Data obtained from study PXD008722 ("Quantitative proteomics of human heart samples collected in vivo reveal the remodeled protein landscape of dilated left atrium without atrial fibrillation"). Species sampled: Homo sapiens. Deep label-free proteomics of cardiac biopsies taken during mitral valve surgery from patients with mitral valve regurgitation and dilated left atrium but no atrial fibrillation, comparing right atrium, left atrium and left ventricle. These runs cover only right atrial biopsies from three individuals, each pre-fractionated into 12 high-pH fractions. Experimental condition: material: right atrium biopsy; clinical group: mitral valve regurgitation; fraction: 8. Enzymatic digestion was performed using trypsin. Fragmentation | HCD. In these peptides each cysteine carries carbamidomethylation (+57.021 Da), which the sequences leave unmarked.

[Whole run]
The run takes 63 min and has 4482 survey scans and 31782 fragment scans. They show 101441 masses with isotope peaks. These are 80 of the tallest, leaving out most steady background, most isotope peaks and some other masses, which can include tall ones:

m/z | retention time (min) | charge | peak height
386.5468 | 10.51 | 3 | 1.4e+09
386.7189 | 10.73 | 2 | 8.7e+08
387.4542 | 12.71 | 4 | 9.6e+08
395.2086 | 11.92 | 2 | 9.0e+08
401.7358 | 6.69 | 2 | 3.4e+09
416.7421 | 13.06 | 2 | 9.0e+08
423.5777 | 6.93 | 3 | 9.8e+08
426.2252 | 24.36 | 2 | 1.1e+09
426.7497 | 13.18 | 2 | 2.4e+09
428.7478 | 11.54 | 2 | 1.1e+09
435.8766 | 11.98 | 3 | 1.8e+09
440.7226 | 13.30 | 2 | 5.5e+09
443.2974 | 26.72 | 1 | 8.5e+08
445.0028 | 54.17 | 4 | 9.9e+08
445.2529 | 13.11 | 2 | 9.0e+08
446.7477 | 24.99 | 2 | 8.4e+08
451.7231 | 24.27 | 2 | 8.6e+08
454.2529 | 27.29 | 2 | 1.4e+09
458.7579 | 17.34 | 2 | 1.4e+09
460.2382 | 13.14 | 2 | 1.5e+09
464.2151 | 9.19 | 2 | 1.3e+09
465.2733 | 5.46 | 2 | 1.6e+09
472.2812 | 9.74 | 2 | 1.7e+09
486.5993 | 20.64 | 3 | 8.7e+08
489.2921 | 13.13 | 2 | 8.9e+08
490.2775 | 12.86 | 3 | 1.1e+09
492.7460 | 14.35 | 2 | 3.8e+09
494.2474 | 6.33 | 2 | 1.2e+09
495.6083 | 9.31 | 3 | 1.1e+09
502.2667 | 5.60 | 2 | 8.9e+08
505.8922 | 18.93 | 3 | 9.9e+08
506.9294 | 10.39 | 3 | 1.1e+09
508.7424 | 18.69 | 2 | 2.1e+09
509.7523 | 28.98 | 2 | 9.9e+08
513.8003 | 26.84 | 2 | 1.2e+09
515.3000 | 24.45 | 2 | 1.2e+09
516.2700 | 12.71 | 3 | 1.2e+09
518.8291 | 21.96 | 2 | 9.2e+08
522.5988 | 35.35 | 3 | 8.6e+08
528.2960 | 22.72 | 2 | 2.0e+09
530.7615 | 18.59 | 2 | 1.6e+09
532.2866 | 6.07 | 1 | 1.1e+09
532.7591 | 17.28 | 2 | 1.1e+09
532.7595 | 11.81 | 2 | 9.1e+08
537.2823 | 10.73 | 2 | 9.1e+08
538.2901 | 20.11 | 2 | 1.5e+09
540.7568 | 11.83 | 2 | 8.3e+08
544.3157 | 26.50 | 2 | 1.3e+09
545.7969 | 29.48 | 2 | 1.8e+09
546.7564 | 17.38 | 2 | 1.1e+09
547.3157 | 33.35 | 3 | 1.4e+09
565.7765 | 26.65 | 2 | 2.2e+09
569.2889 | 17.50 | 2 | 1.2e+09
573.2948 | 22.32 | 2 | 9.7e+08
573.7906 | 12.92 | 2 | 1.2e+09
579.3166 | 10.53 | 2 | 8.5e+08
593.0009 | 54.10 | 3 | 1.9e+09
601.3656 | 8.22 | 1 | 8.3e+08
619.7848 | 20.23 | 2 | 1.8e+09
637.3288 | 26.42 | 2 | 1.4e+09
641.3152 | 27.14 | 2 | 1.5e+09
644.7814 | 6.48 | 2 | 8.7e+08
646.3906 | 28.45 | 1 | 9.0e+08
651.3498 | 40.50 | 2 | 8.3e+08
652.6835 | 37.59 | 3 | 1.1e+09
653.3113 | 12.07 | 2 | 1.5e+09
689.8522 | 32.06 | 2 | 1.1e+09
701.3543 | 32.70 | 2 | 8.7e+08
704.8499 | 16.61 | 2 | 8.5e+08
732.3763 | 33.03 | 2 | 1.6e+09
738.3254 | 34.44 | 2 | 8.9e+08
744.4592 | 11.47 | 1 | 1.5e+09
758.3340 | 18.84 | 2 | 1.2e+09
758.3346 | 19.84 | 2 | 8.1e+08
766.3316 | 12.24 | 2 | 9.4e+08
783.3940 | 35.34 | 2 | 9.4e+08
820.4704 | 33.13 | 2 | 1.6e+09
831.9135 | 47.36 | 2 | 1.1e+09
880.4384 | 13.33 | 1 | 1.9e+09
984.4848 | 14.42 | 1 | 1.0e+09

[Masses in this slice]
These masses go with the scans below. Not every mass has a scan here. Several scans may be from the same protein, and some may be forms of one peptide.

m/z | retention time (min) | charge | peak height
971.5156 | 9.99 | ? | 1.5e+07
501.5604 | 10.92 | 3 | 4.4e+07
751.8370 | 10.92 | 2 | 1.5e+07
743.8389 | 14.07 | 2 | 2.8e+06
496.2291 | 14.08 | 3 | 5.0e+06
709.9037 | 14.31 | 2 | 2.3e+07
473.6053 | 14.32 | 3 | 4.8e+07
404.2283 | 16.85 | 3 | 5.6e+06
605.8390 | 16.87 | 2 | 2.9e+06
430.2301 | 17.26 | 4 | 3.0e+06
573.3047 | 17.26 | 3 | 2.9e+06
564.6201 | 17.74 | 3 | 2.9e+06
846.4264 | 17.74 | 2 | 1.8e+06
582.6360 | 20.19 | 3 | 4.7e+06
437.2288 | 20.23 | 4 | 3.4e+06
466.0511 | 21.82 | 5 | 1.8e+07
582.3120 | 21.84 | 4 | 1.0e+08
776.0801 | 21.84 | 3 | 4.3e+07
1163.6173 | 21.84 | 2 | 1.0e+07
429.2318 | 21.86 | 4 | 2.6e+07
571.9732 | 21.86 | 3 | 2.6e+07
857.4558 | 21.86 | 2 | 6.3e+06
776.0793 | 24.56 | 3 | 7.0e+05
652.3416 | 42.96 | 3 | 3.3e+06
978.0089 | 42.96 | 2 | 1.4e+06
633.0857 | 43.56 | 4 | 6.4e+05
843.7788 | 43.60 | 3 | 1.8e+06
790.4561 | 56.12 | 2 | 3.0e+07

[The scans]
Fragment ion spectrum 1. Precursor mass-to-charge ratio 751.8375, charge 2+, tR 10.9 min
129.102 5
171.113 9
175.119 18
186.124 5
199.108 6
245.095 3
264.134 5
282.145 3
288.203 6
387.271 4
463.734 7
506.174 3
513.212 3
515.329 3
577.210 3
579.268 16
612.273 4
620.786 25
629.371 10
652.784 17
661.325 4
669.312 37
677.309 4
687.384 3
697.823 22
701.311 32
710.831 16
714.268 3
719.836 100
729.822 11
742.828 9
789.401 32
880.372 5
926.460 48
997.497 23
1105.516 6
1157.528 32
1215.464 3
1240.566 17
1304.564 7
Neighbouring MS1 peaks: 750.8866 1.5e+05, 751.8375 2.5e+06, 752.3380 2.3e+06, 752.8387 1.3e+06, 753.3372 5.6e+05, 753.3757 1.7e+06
Rank 1: TPM[+15.9949]CAHCNQVIR
Reliability: 99%
Peaks accounted for:
129.102 5 unassigned
171.113 9 a2
175.119 18 y1
186.124 5 unassigned
199.108 6 b2
245.095 3 internal PM[+15.9949]
264.134 5 unassigned
282.145 3 b3-CH4SO
288.203 6 y2
387.271 4 y3
463.734 7 y7²⁺
506.174 3 b4
513.212 3 b5-CH4SO
515.329 3 y4
577.210 3 b5
579.268 16 y9²⁺
612.273 4 unassigned
620.786 25 y10-CH4SO²⁺
629.371 10 y5
652.784 17 y10²⁺
661.325 4 unassigned
669.312 37 y11-CH4SO²⁺
677.309 4 unassigned
687.384 3 unassigned
697.823 22 unassigned
701.311 32 y11²⁺
710.831 16 unassigned
714.268 3 b6
719.836 100 p-CH4SO²⁺
729.822 11 unassigned
742.828 9 p-H2O²⁺
789.401 32 y6
880.372 5 unassigned
926.460 48 y7
997.497 23 y8
1105.516 6 unassigned
1157.528 32 y9
1215.464 3 b10
1240.566 17 y10-CH4SO
1304.564 7 y10

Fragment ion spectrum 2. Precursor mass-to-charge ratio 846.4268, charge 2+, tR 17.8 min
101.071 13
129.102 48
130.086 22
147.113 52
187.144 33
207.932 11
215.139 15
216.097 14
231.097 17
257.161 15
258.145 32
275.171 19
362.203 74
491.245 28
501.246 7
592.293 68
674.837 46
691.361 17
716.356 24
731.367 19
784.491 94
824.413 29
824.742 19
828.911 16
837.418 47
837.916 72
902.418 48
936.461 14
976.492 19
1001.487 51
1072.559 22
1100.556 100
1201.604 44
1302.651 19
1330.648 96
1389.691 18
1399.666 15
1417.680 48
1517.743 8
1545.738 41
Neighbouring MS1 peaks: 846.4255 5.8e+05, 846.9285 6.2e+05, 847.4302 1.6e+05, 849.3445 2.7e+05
Rank 1: TIETRN[+0.9840]GEVVTESQK
Reliability: 99%
Peaks accounted for:
101.071 13 imm. Q
129.102 48 y1-H2O
130.086 22 y1-NH3
147.113 52 y1
187.144 33 a2
207.932 11 unassigned
215.139 15 b2
216.097 14 internal SQ
231.097 17 internal ET
257.161 15 y2-H2O
258.145 32 y2-NH3
275.171 19 y2
362.203 74 y3
491.245 28 y4
501.246 7 b9²⁺
592.293 68 y5
674.837 46 y12²⁺
691.361 17 y6
716.356 24 b6
731.367 19 unassigned
784.491 94 unassigned
824.413 29 unassigned
824.742 19 unassigned
828.911 16 unassigned
837.418 47 p-H2O²⁺
837.916 72 p-NH3²⁺
902.418 48 b8
936.461 14 unassigned
976.492 19 y9
1001.487 51 b9
1072.559 22 a10
1100.556 100 b10
1201.604 44 b11
1302.651 19 a12
1330.648 96 b12
1389.691 18 a13
1399.666 15 b13-H2O
1417.680 48 b13
1517.743 8 a14
1545.738 41 b14

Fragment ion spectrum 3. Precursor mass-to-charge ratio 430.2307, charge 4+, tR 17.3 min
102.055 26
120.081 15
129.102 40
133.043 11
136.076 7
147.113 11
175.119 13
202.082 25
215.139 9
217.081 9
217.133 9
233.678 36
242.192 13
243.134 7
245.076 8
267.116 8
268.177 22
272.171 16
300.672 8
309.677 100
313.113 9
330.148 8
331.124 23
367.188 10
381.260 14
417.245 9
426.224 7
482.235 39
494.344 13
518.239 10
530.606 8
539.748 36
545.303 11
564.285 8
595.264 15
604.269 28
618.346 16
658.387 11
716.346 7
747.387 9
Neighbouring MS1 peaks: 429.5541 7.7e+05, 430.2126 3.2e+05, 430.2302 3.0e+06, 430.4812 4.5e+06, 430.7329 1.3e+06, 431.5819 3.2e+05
Rank 1: KRLIEDTEDW[+3.9949]RPR
Reliability: 90%
Peaks accounted for:
102.055 26 imm. E
120.081 15 unassigned
129.102 40 unassigned
133.043 11 unassigned
136.076 7 unassigned
147.113 11 unassigned
175.119 13 y1
202.082 25 unassigned
215.139 9 internal IE-CO
217.081 9 internal DT
217.133 9 unassigned
233.678 36 unassigned
242.192 13 unassigned
243.134 7 internal IE
245.076 8 internal ED
267.116 8 unassigned
268.177 22 b2-NH3
272.171 16 y2
300.672 8 unassigned
309.677 100 y4²⁺
313.113 9 unassigned
330.148 8 unassigned
331.124 23 unassigned
367.188 10 y5²⁺
381.260 14 b3-NH3
417.245 9 unassigned
426.224 7 unassigned
482.235 39 y7²⁺
494.344 13 b4-NH3
518.239 10 unassigned
530.606 8 y12³⁺
539.748 36 y8²⁺
545.303 11 unassigned
564.285 8 unassigned
595.264 15 y9-H2O²⁺
604.269 28 y9²⁺
618.346 16 y4
658.387 11 unassigned
716.346 7 y5-NH3
747.387 9 unassigned

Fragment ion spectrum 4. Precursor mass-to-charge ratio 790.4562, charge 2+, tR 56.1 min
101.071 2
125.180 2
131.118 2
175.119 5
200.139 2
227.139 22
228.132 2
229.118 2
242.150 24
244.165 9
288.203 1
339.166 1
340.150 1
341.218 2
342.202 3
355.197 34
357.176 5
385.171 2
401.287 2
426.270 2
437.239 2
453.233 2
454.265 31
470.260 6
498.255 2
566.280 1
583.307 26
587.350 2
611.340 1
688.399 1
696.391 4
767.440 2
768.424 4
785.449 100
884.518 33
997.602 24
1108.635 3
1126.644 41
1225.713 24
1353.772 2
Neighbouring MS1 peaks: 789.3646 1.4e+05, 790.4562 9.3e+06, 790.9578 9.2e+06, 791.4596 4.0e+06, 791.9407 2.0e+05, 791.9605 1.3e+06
Rank 1: [+42.0106]-ALQVELVPTGEIIR
Reliability: 99%
Peaks accounted for:
101.071 2 imm. Q
125.180 2 unassigned
131.118 2 unassigned
175.119 5 y1
200.139 2 internal QV-CO
227.139 22 b2
228.132 2 internal QV
229.118 2 internal VE
242.150 24 internal LQ
244.165 9 unassigned
288.203 1 y2
339.166 1 internal QVE-H2O
340.150 1 unassigned
341.218 2 internal LQV
342.202 3 internal VEL
355.197 34 b3
357.176 5 internal QVE
385.171 2 internal PTGE
401.287 2 y3
426.270 2 a4
437.239 2 b4-NH3
453.233 2 unassigned
454.265 31 b4
470.260 6 internal LQVE
498.255 2 internal PTGEI
566.280 1 b5-NH3
583.307 26 b5
587.350 2 y5
611.340 1 internal PTGEII
688.399 1 y6
696.391 4 b6
767.440 2 y7-H2O
768.424 4 y7-NH3
785.449 100 y7
884.518 33 y8
997.602 24 y9
1108.635 3 y10-H2O
1126.644 41 y10
1225.713 24 y11
1353.772 2 y12

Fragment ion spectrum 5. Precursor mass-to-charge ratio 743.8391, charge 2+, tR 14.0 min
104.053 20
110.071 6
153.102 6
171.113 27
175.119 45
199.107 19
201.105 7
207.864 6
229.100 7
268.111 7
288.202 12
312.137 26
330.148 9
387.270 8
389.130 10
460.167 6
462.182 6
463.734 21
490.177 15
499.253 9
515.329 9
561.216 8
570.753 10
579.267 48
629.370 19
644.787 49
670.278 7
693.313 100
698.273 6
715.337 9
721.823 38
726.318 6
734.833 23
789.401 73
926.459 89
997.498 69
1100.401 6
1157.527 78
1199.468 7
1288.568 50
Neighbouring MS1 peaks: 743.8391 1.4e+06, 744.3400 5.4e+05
Compared with scan 1, this peptide measures about 16.00 Da lighter. The peaks in common include scan 1's y4, y5, y6, y7, y7²⁺, y8, y9 and y9²⁺. Shifted by that mass: that scan's b4 to 490.18, b5 to 561.22, b6 to 698.27, b10 to 1199.47, y10 to 1288.57.
Rank 1: TPMCAHCNQVIR
Reliability: 99%
Peaks accounted for:
104.053 20 imm. M
110.071 6 imm. H
153.102 6 unassigned
171.113 27 a2
175.119 45 y1
199.107 19 b2
201.105 7 internal PM-CO
207.864 6 unassigned
229.100 7 internal PM
268.111 7 unassigned
288.202 12 y2
312.137 26 b3-H2O
330.148 9 b3
387.270 8 y3
389.130 10 internal PMC
460.167 6 internal PMCA
462.182 6 a4
463.734 21 y7²⁺
490.177 15 b4
499.253 9 y8²⁺
515.329 9 y4
561.216 8 b5
570.753 10 y9-NH3²⁺
579.267 48 y9²⁺
629.370 19 y5
644.787 49 y10²⁺
670.278 7 a6
693.313 100 y11²⁺
698.273 6 b6
715.337 9 unassigned
721.823 38 unassigned
726.318 6 unassigned
734.833 23 p-H2O²⁺
789.401 73 y6
926.459 89 y7
997.498 69 y8
1100.401 6 b9
1157.527 78 y9
1199.468 7 b10
1288.568 50 y10

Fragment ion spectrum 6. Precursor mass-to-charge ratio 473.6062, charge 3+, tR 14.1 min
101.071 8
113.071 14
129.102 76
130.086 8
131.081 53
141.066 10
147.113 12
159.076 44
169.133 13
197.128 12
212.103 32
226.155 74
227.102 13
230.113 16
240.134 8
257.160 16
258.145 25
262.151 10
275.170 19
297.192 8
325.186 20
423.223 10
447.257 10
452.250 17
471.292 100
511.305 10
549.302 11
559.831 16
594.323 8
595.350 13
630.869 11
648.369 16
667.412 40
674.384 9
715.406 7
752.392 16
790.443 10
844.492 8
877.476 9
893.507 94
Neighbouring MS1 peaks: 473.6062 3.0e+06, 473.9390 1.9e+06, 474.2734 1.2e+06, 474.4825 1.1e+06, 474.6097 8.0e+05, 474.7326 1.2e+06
Rank 1: ASAAPKPEPVPVQK
Reliability: 99%
Peaks accounted for:
101.071 8 imm. Q
113.071 14 unassigned
129.102 76 y1-H2O
130.086 8 y1-NH3
131.081 53 a2
141.066 10 b2-H2O
147.113 12 y1
159.076 44 b2
169.133 13 internal PV-CO
197.128 12 internal PV
212.103 32 b3-H2O
226.155 74 internal PK
227.102 13 internal PE
230.113 16 b3
240.134 8 internal AAP
257.160 16 y2-H2O
258.145 25 y2-NH3
262.151 10 unassigned
275.170 19 y2
297.192 8 internal APK
325.186 20 internal PVQ
423.223 10 internal PEPV
447.257 10 y8²⁺
452.250 17 internal PKPE
471.292 100 y4
511.305 10 y9²⁺
549.302 11 internal PKPEP
559.831 16 y10²⁺
594.323 8 unassigned
595.350 13 y11²⁺
630.869 11 y12²⁺
648.369 16 internal PKPEPV
667.412 40 y6
674.384 9 y13²⁺
715.406 7 unassigned
752.392 16 b8
790.443 10 unassigned
844.492 8 unassigned
877.476 9 unassigned
893.507 94 y8

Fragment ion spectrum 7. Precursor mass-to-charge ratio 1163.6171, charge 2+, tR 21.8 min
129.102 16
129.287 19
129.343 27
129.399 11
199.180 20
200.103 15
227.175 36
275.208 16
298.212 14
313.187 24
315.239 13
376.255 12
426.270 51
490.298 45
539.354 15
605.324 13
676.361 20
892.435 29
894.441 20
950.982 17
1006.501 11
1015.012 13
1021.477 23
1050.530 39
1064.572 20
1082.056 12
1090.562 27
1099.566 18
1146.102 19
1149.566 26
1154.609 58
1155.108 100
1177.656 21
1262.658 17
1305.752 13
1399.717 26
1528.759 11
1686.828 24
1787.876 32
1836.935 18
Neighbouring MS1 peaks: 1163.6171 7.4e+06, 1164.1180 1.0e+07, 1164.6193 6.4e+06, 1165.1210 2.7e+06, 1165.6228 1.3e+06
Rank 1: ILAQITGTEHLKESEADNTKK
Reliability: 99%
Peaks accounted for:
129.102 16 y1-H2O
129.287 19 unassigned
129.343 27 unassigned
129.399 11 unassigned
199.180 20 a2
200.103 15 internal AQ
227.175 36 b2
275.208 16 y2
298.212 14 b3
313.187 24 internal LAQ
315.239 13 unassigned
376.255 12 y3
426.270 51 b4
490.298 45 y4
539.354 15 b5
605.324 13 y5
676.361 20 y6
892.435 29 y8
894.441 20 y16²⁺
950.982 17 y17²⁺
1006.501 11 y18-NH3²⁺
1015.012 13 y18²⁺
1021.477 23 y9
1050.530 39 y19²⁺
1064.572 20 b10
1082.056 12 b20-NH3²⁺
1090.562 27 b20²⁺
1099.566 18 unassigned
1146.102 19 unassigned
1149.566 26 y10
1154.609 58 p-H2O²⁺
1155.108 100 p-NH3²⁺
1177.656 21 b11
1262.658 17 y11
1305.752 13 b12
1399.717 26 y12
1528.759 11 y13
1686.828 24 y15
1787.876 32 y16
1836.935 18 b17

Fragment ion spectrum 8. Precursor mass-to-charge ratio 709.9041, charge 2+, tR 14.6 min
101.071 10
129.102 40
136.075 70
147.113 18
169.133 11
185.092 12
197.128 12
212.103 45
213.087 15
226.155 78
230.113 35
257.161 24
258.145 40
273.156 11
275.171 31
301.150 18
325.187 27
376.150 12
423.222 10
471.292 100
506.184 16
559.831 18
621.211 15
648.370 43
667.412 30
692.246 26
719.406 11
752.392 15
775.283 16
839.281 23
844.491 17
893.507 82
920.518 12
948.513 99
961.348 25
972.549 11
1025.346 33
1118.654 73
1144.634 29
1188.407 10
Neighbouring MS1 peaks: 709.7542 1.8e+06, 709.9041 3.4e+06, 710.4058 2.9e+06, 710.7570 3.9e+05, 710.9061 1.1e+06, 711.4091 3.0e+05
Same neutral mass as scan 6, in a different charge state. The peaks in common include that scan's b3, b8, y1, y2, y4, y6, y8 and y10²⁺.
Rank 1: ASAAPKPEPVPVQK
Reliability: 99%
Peaks accounted for:
101.071 10 imm. Q
129.102 40 y1-H2O
136.075 70 unassigned
147.113 18 y1
169.133 11 internal PV-CO
185.092 12 unassigned
197.128 12 internal PV
212.103 45 b3-H2O
213.087 15 unassigned
226.155 78 internal PK
230.113 35 b3
257.161 24 y2-H2O
258.145 40 y2-NH3
273.156 11 a4
275.171 31 y2
301.150 18 b4
325.187 27 internal PVQ
376.150 12 unassigned
423.222 10 internal PEPV
471.292 100 y4
506.184 16 unassigned
559.831 18 y10²⁺
621.211 15 unassigned
648.370 43 internal PKPEPV
667.412 30 y6
692.246 26 unassigned
719.406 11 unassigned
752.392 15 b8
775.283 16 unassigned
839.281 23 unassigned
844.491 17 unassigned
893.507 82 y8
920.518 12 a10
948.513 99 b10
961.348 25 unassigned
972.549 11 unassigned
1025.346 33 unassigned
1118.654 73 y10
1144.634 29 b12
1188.407 10 unassigned

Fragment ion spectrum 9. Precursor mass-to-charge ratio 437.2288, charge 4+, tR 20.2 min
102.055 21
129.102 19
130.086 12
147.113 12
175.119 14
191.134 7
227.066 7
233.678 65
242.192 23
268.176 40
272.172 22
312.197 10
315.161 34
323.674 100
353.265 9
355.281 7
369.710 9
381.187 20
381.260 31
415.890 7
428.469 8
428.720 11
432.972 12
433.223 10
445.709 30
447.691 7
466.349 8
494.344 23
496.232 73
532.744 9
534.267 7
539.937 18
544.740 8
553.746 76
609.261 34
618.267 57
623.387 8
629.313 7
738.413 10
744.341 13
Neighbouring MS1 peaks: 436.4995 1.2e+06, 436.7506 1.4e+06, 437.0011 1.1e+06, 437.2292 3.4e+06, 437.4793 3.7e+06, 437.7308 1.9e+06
Relative to scan 3, this peptide measures about 27.99 Da heavier. The peaks in common include that scan's y1 and y2. Shifted by that mass, divided by the ion's charge: that scan's y4²⁺ to 323.67, y5²⁺ to 381.19, y7²⁺ to 496.23, y8²⁺ to 553.75, y9²⁺ to 618.27.
Rank 1: KRLIEDTEDW[+31.9898]RPR
Reliability: 90%
Peaks accounted for:
102.055 21 imm. E
129.102 19 unassigned
130.086 12 unassigned
147.113 12 unassigned
175.119 14 y1
191.134 7 b3-NH3²⁺
227.066 7 unassigned
233.678 65 unassigned
242.192 23 unassigned
268.176 40 b2-NH3
272.172 22 y2
312.197 10 b5-NH3²⁺
315.161 34 y4-NH3²⁺
323.674 100 y4²⁺
353.265 9 unassigned
355.281 7 unassigned
369.710 9 b6-NH3²⁺
381.187 20 y5²⁺
381.260 31 b3-NH3
415.890 7 unassigned
428.469 8 unassigned
428.720 11 unassigned
432.972 12 p-NH3⁴⁺
433.223 10 p-NH3⁴⁺ M+1
445.709 30 y6²⁺
447.691 7 unassigned
466.349 8 unassigned
494.344 23 b4-NH3
496.232 73 y7²⁺
532.744 9 unassigned
534.267 7 unassigned
539.937 18 y12³⁺
544.740 8 y8-H2O²⁺
553.746 76 y8²⁺
609.261 34 y9-H2O²⁺
618.267 57 y9²⁺
623.387 8 b5-NH3
629.313 7 y4-NH3
738.413 10 b6-NH3
744.341 13 y5-NH3

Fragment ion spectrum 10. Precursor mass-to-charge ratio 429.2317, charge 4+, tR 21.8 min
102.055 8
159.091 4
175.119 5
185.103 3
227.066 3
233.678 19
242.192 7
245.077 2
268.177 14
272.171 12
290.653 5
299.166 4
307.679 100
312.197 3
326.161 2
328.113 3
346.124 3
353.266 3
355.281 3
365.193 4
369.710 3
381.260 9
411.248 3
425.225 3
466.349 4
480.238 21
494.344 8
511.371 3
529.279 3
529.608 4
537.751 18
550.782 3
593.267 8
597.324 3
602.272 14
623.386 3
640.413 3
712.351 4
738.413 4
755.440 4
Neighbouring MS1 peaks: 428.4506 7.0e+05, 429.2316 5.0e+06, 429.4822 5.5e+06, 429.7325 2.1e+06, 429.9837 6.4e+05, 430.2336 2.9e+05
Relative to scan 3, this peptide measures about 4.00 Da lighter. Shared peaks include that scan's y1 and y2. Shifted by that mass, divided by the ion's charge: scan 3's y4²⁺ to 307.68, y5²⁺ to 365.19, y7²⁺ to 480.24, y8²⁺ to 537.75, y9²⁺ to 602.27.
Rank 1: KRLIEDTEDWRPR
Reliability: 99%
Peaks accounted for:
102.055 8 imm. E
159.091 4 imm. W
175.119 5 y1
185.103 3 unassigned
227.066 3 internal ED-H2O
233.678 19 unassigned
242.192 7 unassigned
245.077 2 internal ED
268.177 14 b2-NH3
272.171 12 y2
290.653 5 unassigned
299.166 4 y4-NH3²⁺
307.679 100 y4²⁺
312.197 3 b5-NH3²⁺
326.161 2 unassigned
328.113 3 internal EDT-H2O
346.124 3 internal EDT
353.266 3 unassigned
355.281 3 unassigned
365.193 4 y5²⁺
369.710 3 b6-NH3²⁺
381.260 9 b3-NH3
411.248 3 y3-NH3
425.225 3 unassigned
466.349 4 unassigned
480.238 21 y7²⁺
494.344 8 b4-NH3
511.371 3 b4
529.279 3 y12³⁺
529.608 4 unassigned
537.751 18 y8²⁺
550.782 3 b9²⁺
593.267 8 y9-H2O²⁺
597.324 3 y4-NH3
602.272 14 y9²⁺
623.386 3 b5-NH3
640.413 3 b5
712.351 4 y5-NH3
738.413 4 b6-NH3
755.440 4 b6

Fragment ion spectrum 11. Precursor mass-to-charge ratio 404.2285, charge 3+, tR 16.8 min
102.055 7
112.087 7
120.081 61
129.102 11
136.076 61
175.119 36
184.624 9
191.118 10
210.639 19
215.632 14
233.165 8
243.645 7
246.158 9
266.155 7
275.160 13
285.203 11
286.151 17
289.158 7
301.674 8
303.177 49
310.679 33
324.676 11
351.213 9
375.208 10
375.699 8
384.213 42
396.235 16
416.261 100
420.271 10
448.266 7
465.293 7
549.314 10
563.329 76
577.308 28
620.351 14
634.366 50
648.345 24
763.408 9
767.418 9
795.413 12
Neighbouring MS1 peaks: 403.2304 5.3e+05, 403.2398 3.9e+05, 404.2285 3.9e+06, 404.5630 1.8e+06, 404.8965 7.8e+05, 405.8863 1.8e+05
Rank 1: RKYEAFLQR
Reliability: 99%
Peaks accounted for:
102.055 7 imm. E
112.087 7 imm. R-NH3
120.081 61 imm. F
129.102 11 unassigned
136.076 61 imm. Y
175.119 36 y1
184.624 9 unassigned
191.118 10 unassigned
210.639 19 unassigned
215.632 14 b3-H2O²⁺
233.165 8 unassigned
243.645 7 unassigned
246.158 9 unassigned
266.155 7 unassigned
275.160 13 unassigned
285.203 11 b2
286.151 17 y2-NH3
289.158 7 b4²⁺
301.674 8 unassigned
303.177 49 y2
310.679 33 unassigned
324.676 11 b5²⁺
351.213 9 unassigned
375.208 10 unassigned
375.699 8 unassigned
384.213 42 unassigned
396.235 16 unassigned
416.261 100 y3
420.271 10 a3
448.266 7 b3
465.293 7 unassigned
549.314 10 a4
563.329 76 y4
577.308 28 b4
620.351 14 a5
634.366 50 y5
648.345 24 b5
763.408 9 y6
767.418 9 a6
795.413 12 b6

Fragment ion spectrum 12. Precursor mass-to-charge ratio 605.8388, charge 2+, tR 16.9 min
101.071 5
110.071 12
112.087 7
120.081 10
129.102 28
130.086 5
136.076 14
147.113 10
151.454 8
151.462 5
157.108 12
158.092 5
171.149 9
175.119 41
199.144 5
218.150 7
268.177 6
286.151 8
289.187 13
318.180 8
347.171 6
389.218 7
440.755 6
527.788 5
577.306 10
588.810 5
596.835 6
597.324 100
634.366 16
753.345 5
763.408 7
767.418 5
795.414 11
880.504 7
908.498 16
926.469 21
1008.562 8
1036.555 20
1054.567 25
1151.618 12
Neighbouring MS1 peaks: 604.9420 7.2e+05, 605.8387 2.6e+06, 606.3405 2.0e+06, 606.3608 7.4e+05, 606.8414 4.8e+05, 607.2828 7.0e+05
The same neutral mass as scan 11, at another charge and at about the same time. Shared peaks include scan 11's b4, b6, y1, y5 and y6.
Rank 1: RKYEAFLQR
Reliability: 99%
Peaks accounted for:
101.071 5 imm. Q
110.071 12 unassigned
112.087 7 imm. R-NH3
120.081 10 imm. F
129.102 28 unassigned
130.086 5 unassigned
136.076 14 imm. Y
147.113 10 unassigned
151.454 8 unassigned
151.462 5 unassigned
157.108 12 y1-H2O
158.092 5 y1-NH3
171.149 9 unassigned
175.119 41 y1
199.144 5 unassigned
218.150 7 unassigned
268.177 6 b2-NH3
286.151 8 y2-NH3
289.187 13 unassigned
318.180 8 unassigned
347.171 6 unassigned
389.218 7 internal FLQ
440.755 6 unassigned
527.788 5 y8²⁺
577.306 10 b4
588.810 5 unassigned
596.835 6 p-H2O²⁺
597.324 100 p-NH3²⁺
634.366 16 y5
753.345 5 unassigned
763.408 7 y6
767.418 5 a6
795.414 11 b6
880.504 7 a7
908.498 16 b7
926.469 21 y7
1008.562 8 a8
1036.555 20 b8
1054.567 25 y8
1151.618 12 unassigned

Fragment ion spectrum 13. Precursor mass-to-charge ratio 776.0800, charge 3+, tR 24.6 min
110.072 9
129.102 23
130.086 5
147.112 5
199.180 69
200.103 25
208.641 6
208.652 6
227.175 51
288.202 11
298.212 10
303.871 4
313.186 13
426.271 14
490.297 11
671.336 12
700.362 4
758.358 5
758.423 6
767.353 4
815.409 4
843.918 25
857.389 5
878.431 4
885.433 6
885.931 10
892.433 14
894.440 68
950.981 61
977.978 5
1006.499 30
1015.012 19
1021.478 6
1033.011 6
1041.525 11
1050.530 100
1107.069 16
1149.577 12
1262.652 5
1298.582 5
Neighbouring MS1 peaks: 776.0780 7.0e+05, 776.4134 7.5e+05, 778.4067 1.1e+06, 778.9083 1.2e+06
The same neutral mass as scan 7, in a different charge state, but 3 min later. Recurring here: that scan's y8, y9, y10, y11, y16²⁺, y17²⁺, y18²⁺ and y19²⁺.
Rank 1: ILAQITGTEHLKESEADNTKK
Reliability: 99%
Peaks accounted for:
110.072 9 imm. H
129.102 23 y1-H2O
130.086 5 y1-NH3
147.112 5 y1
199.180 69 a2
200.103 25 internal AQ
208.641 6 unassigned
208.652 6 unassigned
227.175 51 b2
288.202 11 unassigned
298.212 10 b3
303.871 4 unassigned
313.186 13 internal LAQ
426.271 14 b4
490.297 11 y4
671.336 12 unassigned
700.362 4 y12²⁺
758.358 5 unassigned
758.423 6 unassigned
767.353 4 unassigned
815.409 4 y14²⁺
843.918 25 y15²⁺
857.389 5 unassigned
878.431 4 unassigned
885.433 6 y16-H2O²⁺
885.931 10 y16-NH3²⁺
892.433 14 y8
894.440 68 y16²⁺
950.981 61 y17²⁺
977.978 5 unassigned
1006.499 30 y18-NH3²⁺
1015.012 19 y18²⁺
1021.478 6 y9
1033.011 6 unassigned
1041.525 11 y19-H2O²⁺
1050.530 100 y19²⁺
1107.069 16 y20²⁺
1149.577 12 y10
1262.652 5 y11
1298.582 5 unassigned

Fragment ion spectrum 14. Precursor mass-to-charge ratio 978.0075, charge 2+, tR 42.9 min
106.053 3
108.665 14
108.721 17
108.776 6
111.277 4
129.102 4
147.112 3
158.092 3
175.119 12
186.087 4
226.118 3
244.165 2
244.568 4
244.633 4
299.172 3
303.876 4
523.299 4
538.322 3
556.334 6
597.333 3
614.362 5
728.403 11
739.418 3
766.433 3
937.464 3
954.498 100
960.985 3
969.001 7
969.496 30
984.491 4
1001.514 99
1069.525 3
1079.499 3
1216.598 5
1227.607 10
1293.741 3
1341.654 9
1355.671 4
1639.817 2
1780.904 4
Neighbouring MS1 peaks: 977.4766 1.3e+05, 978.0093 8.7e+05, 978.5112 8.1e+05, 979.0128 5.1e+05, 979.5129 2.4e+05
Rank 1: NALNGIRFDPENPQTLR
Reliability: 99%
Peaks accounted for:
106.053 3 unassigned
108.665 14 unassigned
108.721 17 unassigned
108.776 6 unassigned
111.277 4 unassigned
129.102 4 unassigned
147.112 3 unassigned
158.092 3 a2
175.119 12 y1
186.087 4 b2
226.118 3 internal PQ
244.165 2 unassigned
244.568 4 unassigned
244.633 4 unassigned
299.172 3 b3
303.876 4 unassigned
523.299 4 unassigned
538.322 3 unassigned
556.334 6 unassigned
597.333 3 y5-NH3
614.362 5 y5
728.403 11 y6
739.418 3 b7
766.433 3 unassigned
937.464 3 y8-NH3
954.498 100 y8
960.985 3 unassigned
969.001 7 p-H2O²⁺
969.496 30 p-NH3²⁺
984.491 4 b9-NH3
1001.514 99 b9
1069.525 3 y9
1079.499 3 unassigned
1216.598 5 y10
1227.607 10 b11
1293.741 3 unassigned
1341.654 9 b12
1355.671 4 y11-NH3
1639.817 2 y14-NH3
1780.904 4 b16

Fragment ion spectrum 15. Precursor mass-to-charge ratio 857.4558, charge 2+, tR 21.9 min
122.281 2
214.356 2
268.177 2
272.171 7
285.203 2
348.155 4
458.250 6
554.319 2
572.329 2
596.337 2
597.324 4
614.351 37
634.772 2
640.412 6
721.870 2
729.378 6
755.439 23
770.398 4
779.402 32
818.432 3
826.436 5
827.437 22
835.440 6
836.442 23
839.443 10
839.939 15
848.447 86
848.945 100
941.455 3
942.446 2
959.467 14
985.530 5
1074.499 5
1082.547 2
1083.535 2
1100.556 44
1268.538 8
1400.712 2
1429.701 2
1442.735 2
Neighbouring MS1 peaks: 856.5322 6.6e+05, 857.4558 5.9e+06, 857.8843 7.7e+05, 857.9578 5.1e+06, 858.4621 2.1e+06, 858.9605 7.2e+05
Same neutral mass as scan 10, at another charge and at about the same time. Recurring here: that scan's b5, b6 and y2.
Rank 1: KRLIEDTEDWRPR
Reliability: 99%
Peaks accounted for:
122.281 2 unassigned
214.356 2 unassigned
268.177 2 b2-NH3
272.171 7 y2
285.203 2 b2
348.155 4 unassigned
458.250 6 unassigned
554.319 2 unassigned
572.329 2 unassigned
596.337 2 y4-H2O
597.324 4 y4-NH3
614.351 37 y4
634.772 2 unassigned
640.412 6 b5
721.870 2 b11²⁺
729.378 6 y5
755.439 23 b6
770.398 4 b12²⁺
779.402 32 unassigned
818.432 3 unassigned
826.436 5 unassigned
827.437 22 unassigned
835.440 6 unassigned
836.442 23 unassigned
839.443 10 unassigned
839.939 15 unassigned
848.447 86 p-H2O²⁺
848.945 100 p-NH3²⁺
941.455 3 y7-H2O
942.446 2 y7-NH3
959.467 14 y7
985.530 5 b8
1074.499 5 y8
1082.547 2 b9-H2O
1083.535 2 b9-NH3
1100.556 44 b9
1268.538 8 unassigned
1400.712 2 unassigned
1429.701 2 y11
1442.735 2 b11

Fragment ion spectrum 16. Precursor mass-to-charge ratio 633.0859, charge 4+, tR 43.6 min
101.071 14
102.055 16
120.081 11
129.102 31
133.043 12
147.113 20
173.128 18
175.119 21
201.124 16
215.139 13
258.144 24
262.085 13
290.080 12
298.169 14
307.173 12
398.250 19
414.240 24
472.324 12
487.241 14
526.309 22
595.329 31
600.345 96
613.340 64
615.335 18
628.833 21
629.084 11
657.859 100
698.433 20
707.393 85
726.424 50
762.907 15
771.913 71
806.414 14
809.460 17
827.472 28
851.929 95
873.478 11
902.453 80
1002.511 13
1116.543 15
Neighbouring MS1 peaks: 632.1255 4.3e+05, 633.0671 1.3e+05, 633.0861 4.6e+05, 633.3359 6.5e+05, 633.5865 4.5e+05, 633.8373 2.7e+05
Rank 1: RQIQSLTCEVDGLRGTNEALLR
Reliability: 99%
Peaks accounted for:
101.071 14 imm. Q
102.055 16 imm. E
120.081 11 unassigned
129.102 31 unassigned
133.043 12 imm. C(cam)
147.113 20 unassigned
173.128 18 internal SL-CO
175.119 21 y1
201.124 16 internal SL
215.139 13 internal LT
258.144 24 unassigned
262.085 13 internal TC
290.080 12 internal CE
298.169 14 b5-H2O²⁺
307.173 12 b5²⁺
398.250 19 b3
414.240 24 b7²⁺
472.324 12 y4
487.241 14 unassigned
526.309 22 b4
595.329 31 b5-H2O
600.345 96 y11²⁺
613.340 64 b5
615.335 18 unassigned
628.833 21 p-NH3⁴⁺
629.084 11 p-NH3⁴⁺ M+1
657.859 100 y12²⁺
698.433 20 a6
707.393 85 y13²⁺
726.424 50 b6
762.907 15 y14-H2O²⁺
771.913 71 y14²⁺
806.414 14 unassigned
809.460 17 b7-H2O
827.472 28 b7
851.929 95 y15²⁺
873.478 11 y8
902.453 80 y16²⁺
1002.511 13 y18²⁺
1116.543 15 b9

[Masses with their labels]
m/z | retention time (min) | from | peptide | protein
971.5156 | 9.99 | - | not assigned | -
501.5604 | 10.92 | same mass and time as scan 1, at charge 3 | TPM[+15.9949]CAHCNQVIR | PDLIM5 (or a close relative)
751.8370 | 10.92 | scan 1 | TPM[+15.9949]CAHCNQVIR | PDLIM5 (or a close relative)
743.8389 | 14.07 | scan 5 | TPMCAHCNQVIR | PDLIM5 (or a close relative)
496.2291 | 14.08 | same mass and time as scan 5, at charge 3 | TPMCAHCNQVIR | PDLIM5 (or a close relative)
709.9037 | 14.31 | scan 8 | ASAAPKPEPVPVQK | PDLIM5 (or a close relative)
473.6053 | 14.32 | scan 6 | ASAAPKPEPVPVQK | PDLIM5 (or a close relative)
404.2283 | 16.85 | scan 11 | RKYEAFLQR | MYO1C
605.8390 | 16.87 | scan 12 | RKYEAFLQR | MYO1C
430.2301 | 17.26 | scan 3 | KRLIEDTEDW[+3.9949]RPR | PDLIM5 (or a close relative)
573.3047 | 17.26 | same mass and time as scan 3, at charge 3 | KRLIEDTEDW[+3.9949]RPR | PDLIM5 (or a close relative)
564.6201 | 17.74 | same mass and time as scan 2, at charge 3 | TIETRN[+0.9840]GEVVTESQK | PRPH
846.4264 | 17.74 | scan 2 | TIETRN[+0.9840]GEVVTESQK | PRPH
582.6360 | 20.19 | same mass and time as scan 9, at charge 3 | KRLIEDTEDW[+31.9898]RPR | PDLIM5 (or a close relative)
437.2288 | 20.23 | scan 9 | KRLIEDTEDW[+31.9898]RPR | PDLIM5 (or a close relative)
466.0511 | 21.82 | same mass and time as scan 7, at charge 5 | ILAQITGTEHLKESEADNTKK | PDLIM5 (or a close relative)
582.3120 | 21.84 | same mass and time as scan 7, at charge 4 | ILAQITGTEHLKESEADNTKK | PDLIM5 (or a close relative)
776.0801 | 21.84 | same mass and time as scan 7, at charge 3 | ILAQITGTEHLKESEADNTKK | PDLIM5 (or a close relative)
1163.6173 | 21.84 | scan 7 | ILAQITGTEHLKESEADNTKK | PDLIM5 (or a close relative)
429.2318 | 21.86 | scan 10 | KRLIEDTEDWRPR | PDLIM5 (or a close relative)
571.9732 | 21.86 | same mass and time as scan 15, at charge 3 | KRLIEDTEDWRPR | PDLIM5 (or a close relative)
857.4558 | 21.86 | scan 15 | KRLIEDTEDWRPR | PDLIM5 (or a close relative)
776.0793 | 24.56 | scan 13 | ILAQITGTEHLKESEADNTKK | PDLIM5 (or a close relative)
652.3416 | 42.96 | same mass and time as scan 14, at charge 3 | NALNGIRFDPENPQTLR | RBPMS2
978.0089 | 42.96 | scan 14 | NALNGIRFDPENPQTLR | RBPMS2
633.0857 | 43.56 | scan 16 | RQIQSLTCEVDGLRGTNEALLR | PRPH
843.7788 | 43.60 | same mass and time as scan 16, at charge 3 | RQIQSLTCEVDGLRGTNEALLR | PRPH
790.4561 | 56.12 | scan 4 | [+42.0106]-ALQVELVPTGEIIR | MYO1C

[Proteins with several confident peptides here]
- Scans 1, 3, 5, 6, 7, 8, 9, 10, 13 and 15: 4 peptides of Isoform 6 of PDZ and LIM domain protein 5 (PDLIM5, Q96HC4-6). These scans cover residues 84-97, 159-171, 182-202 and 446-457 of its 625 residues. Each could also come from a close relative.
- Scans 2 and 16: 2 peptides of Peripherin (PRPH, P41219). These scans cover residues 317-338 and 442-456 of its 470 residues.
- Scans 4, 11 and 12: 2 peptides of Unconventional myosin-Ic (MYO1C, O00159). These scans cover residues 2-15 and 666-674 of its 1063 residues.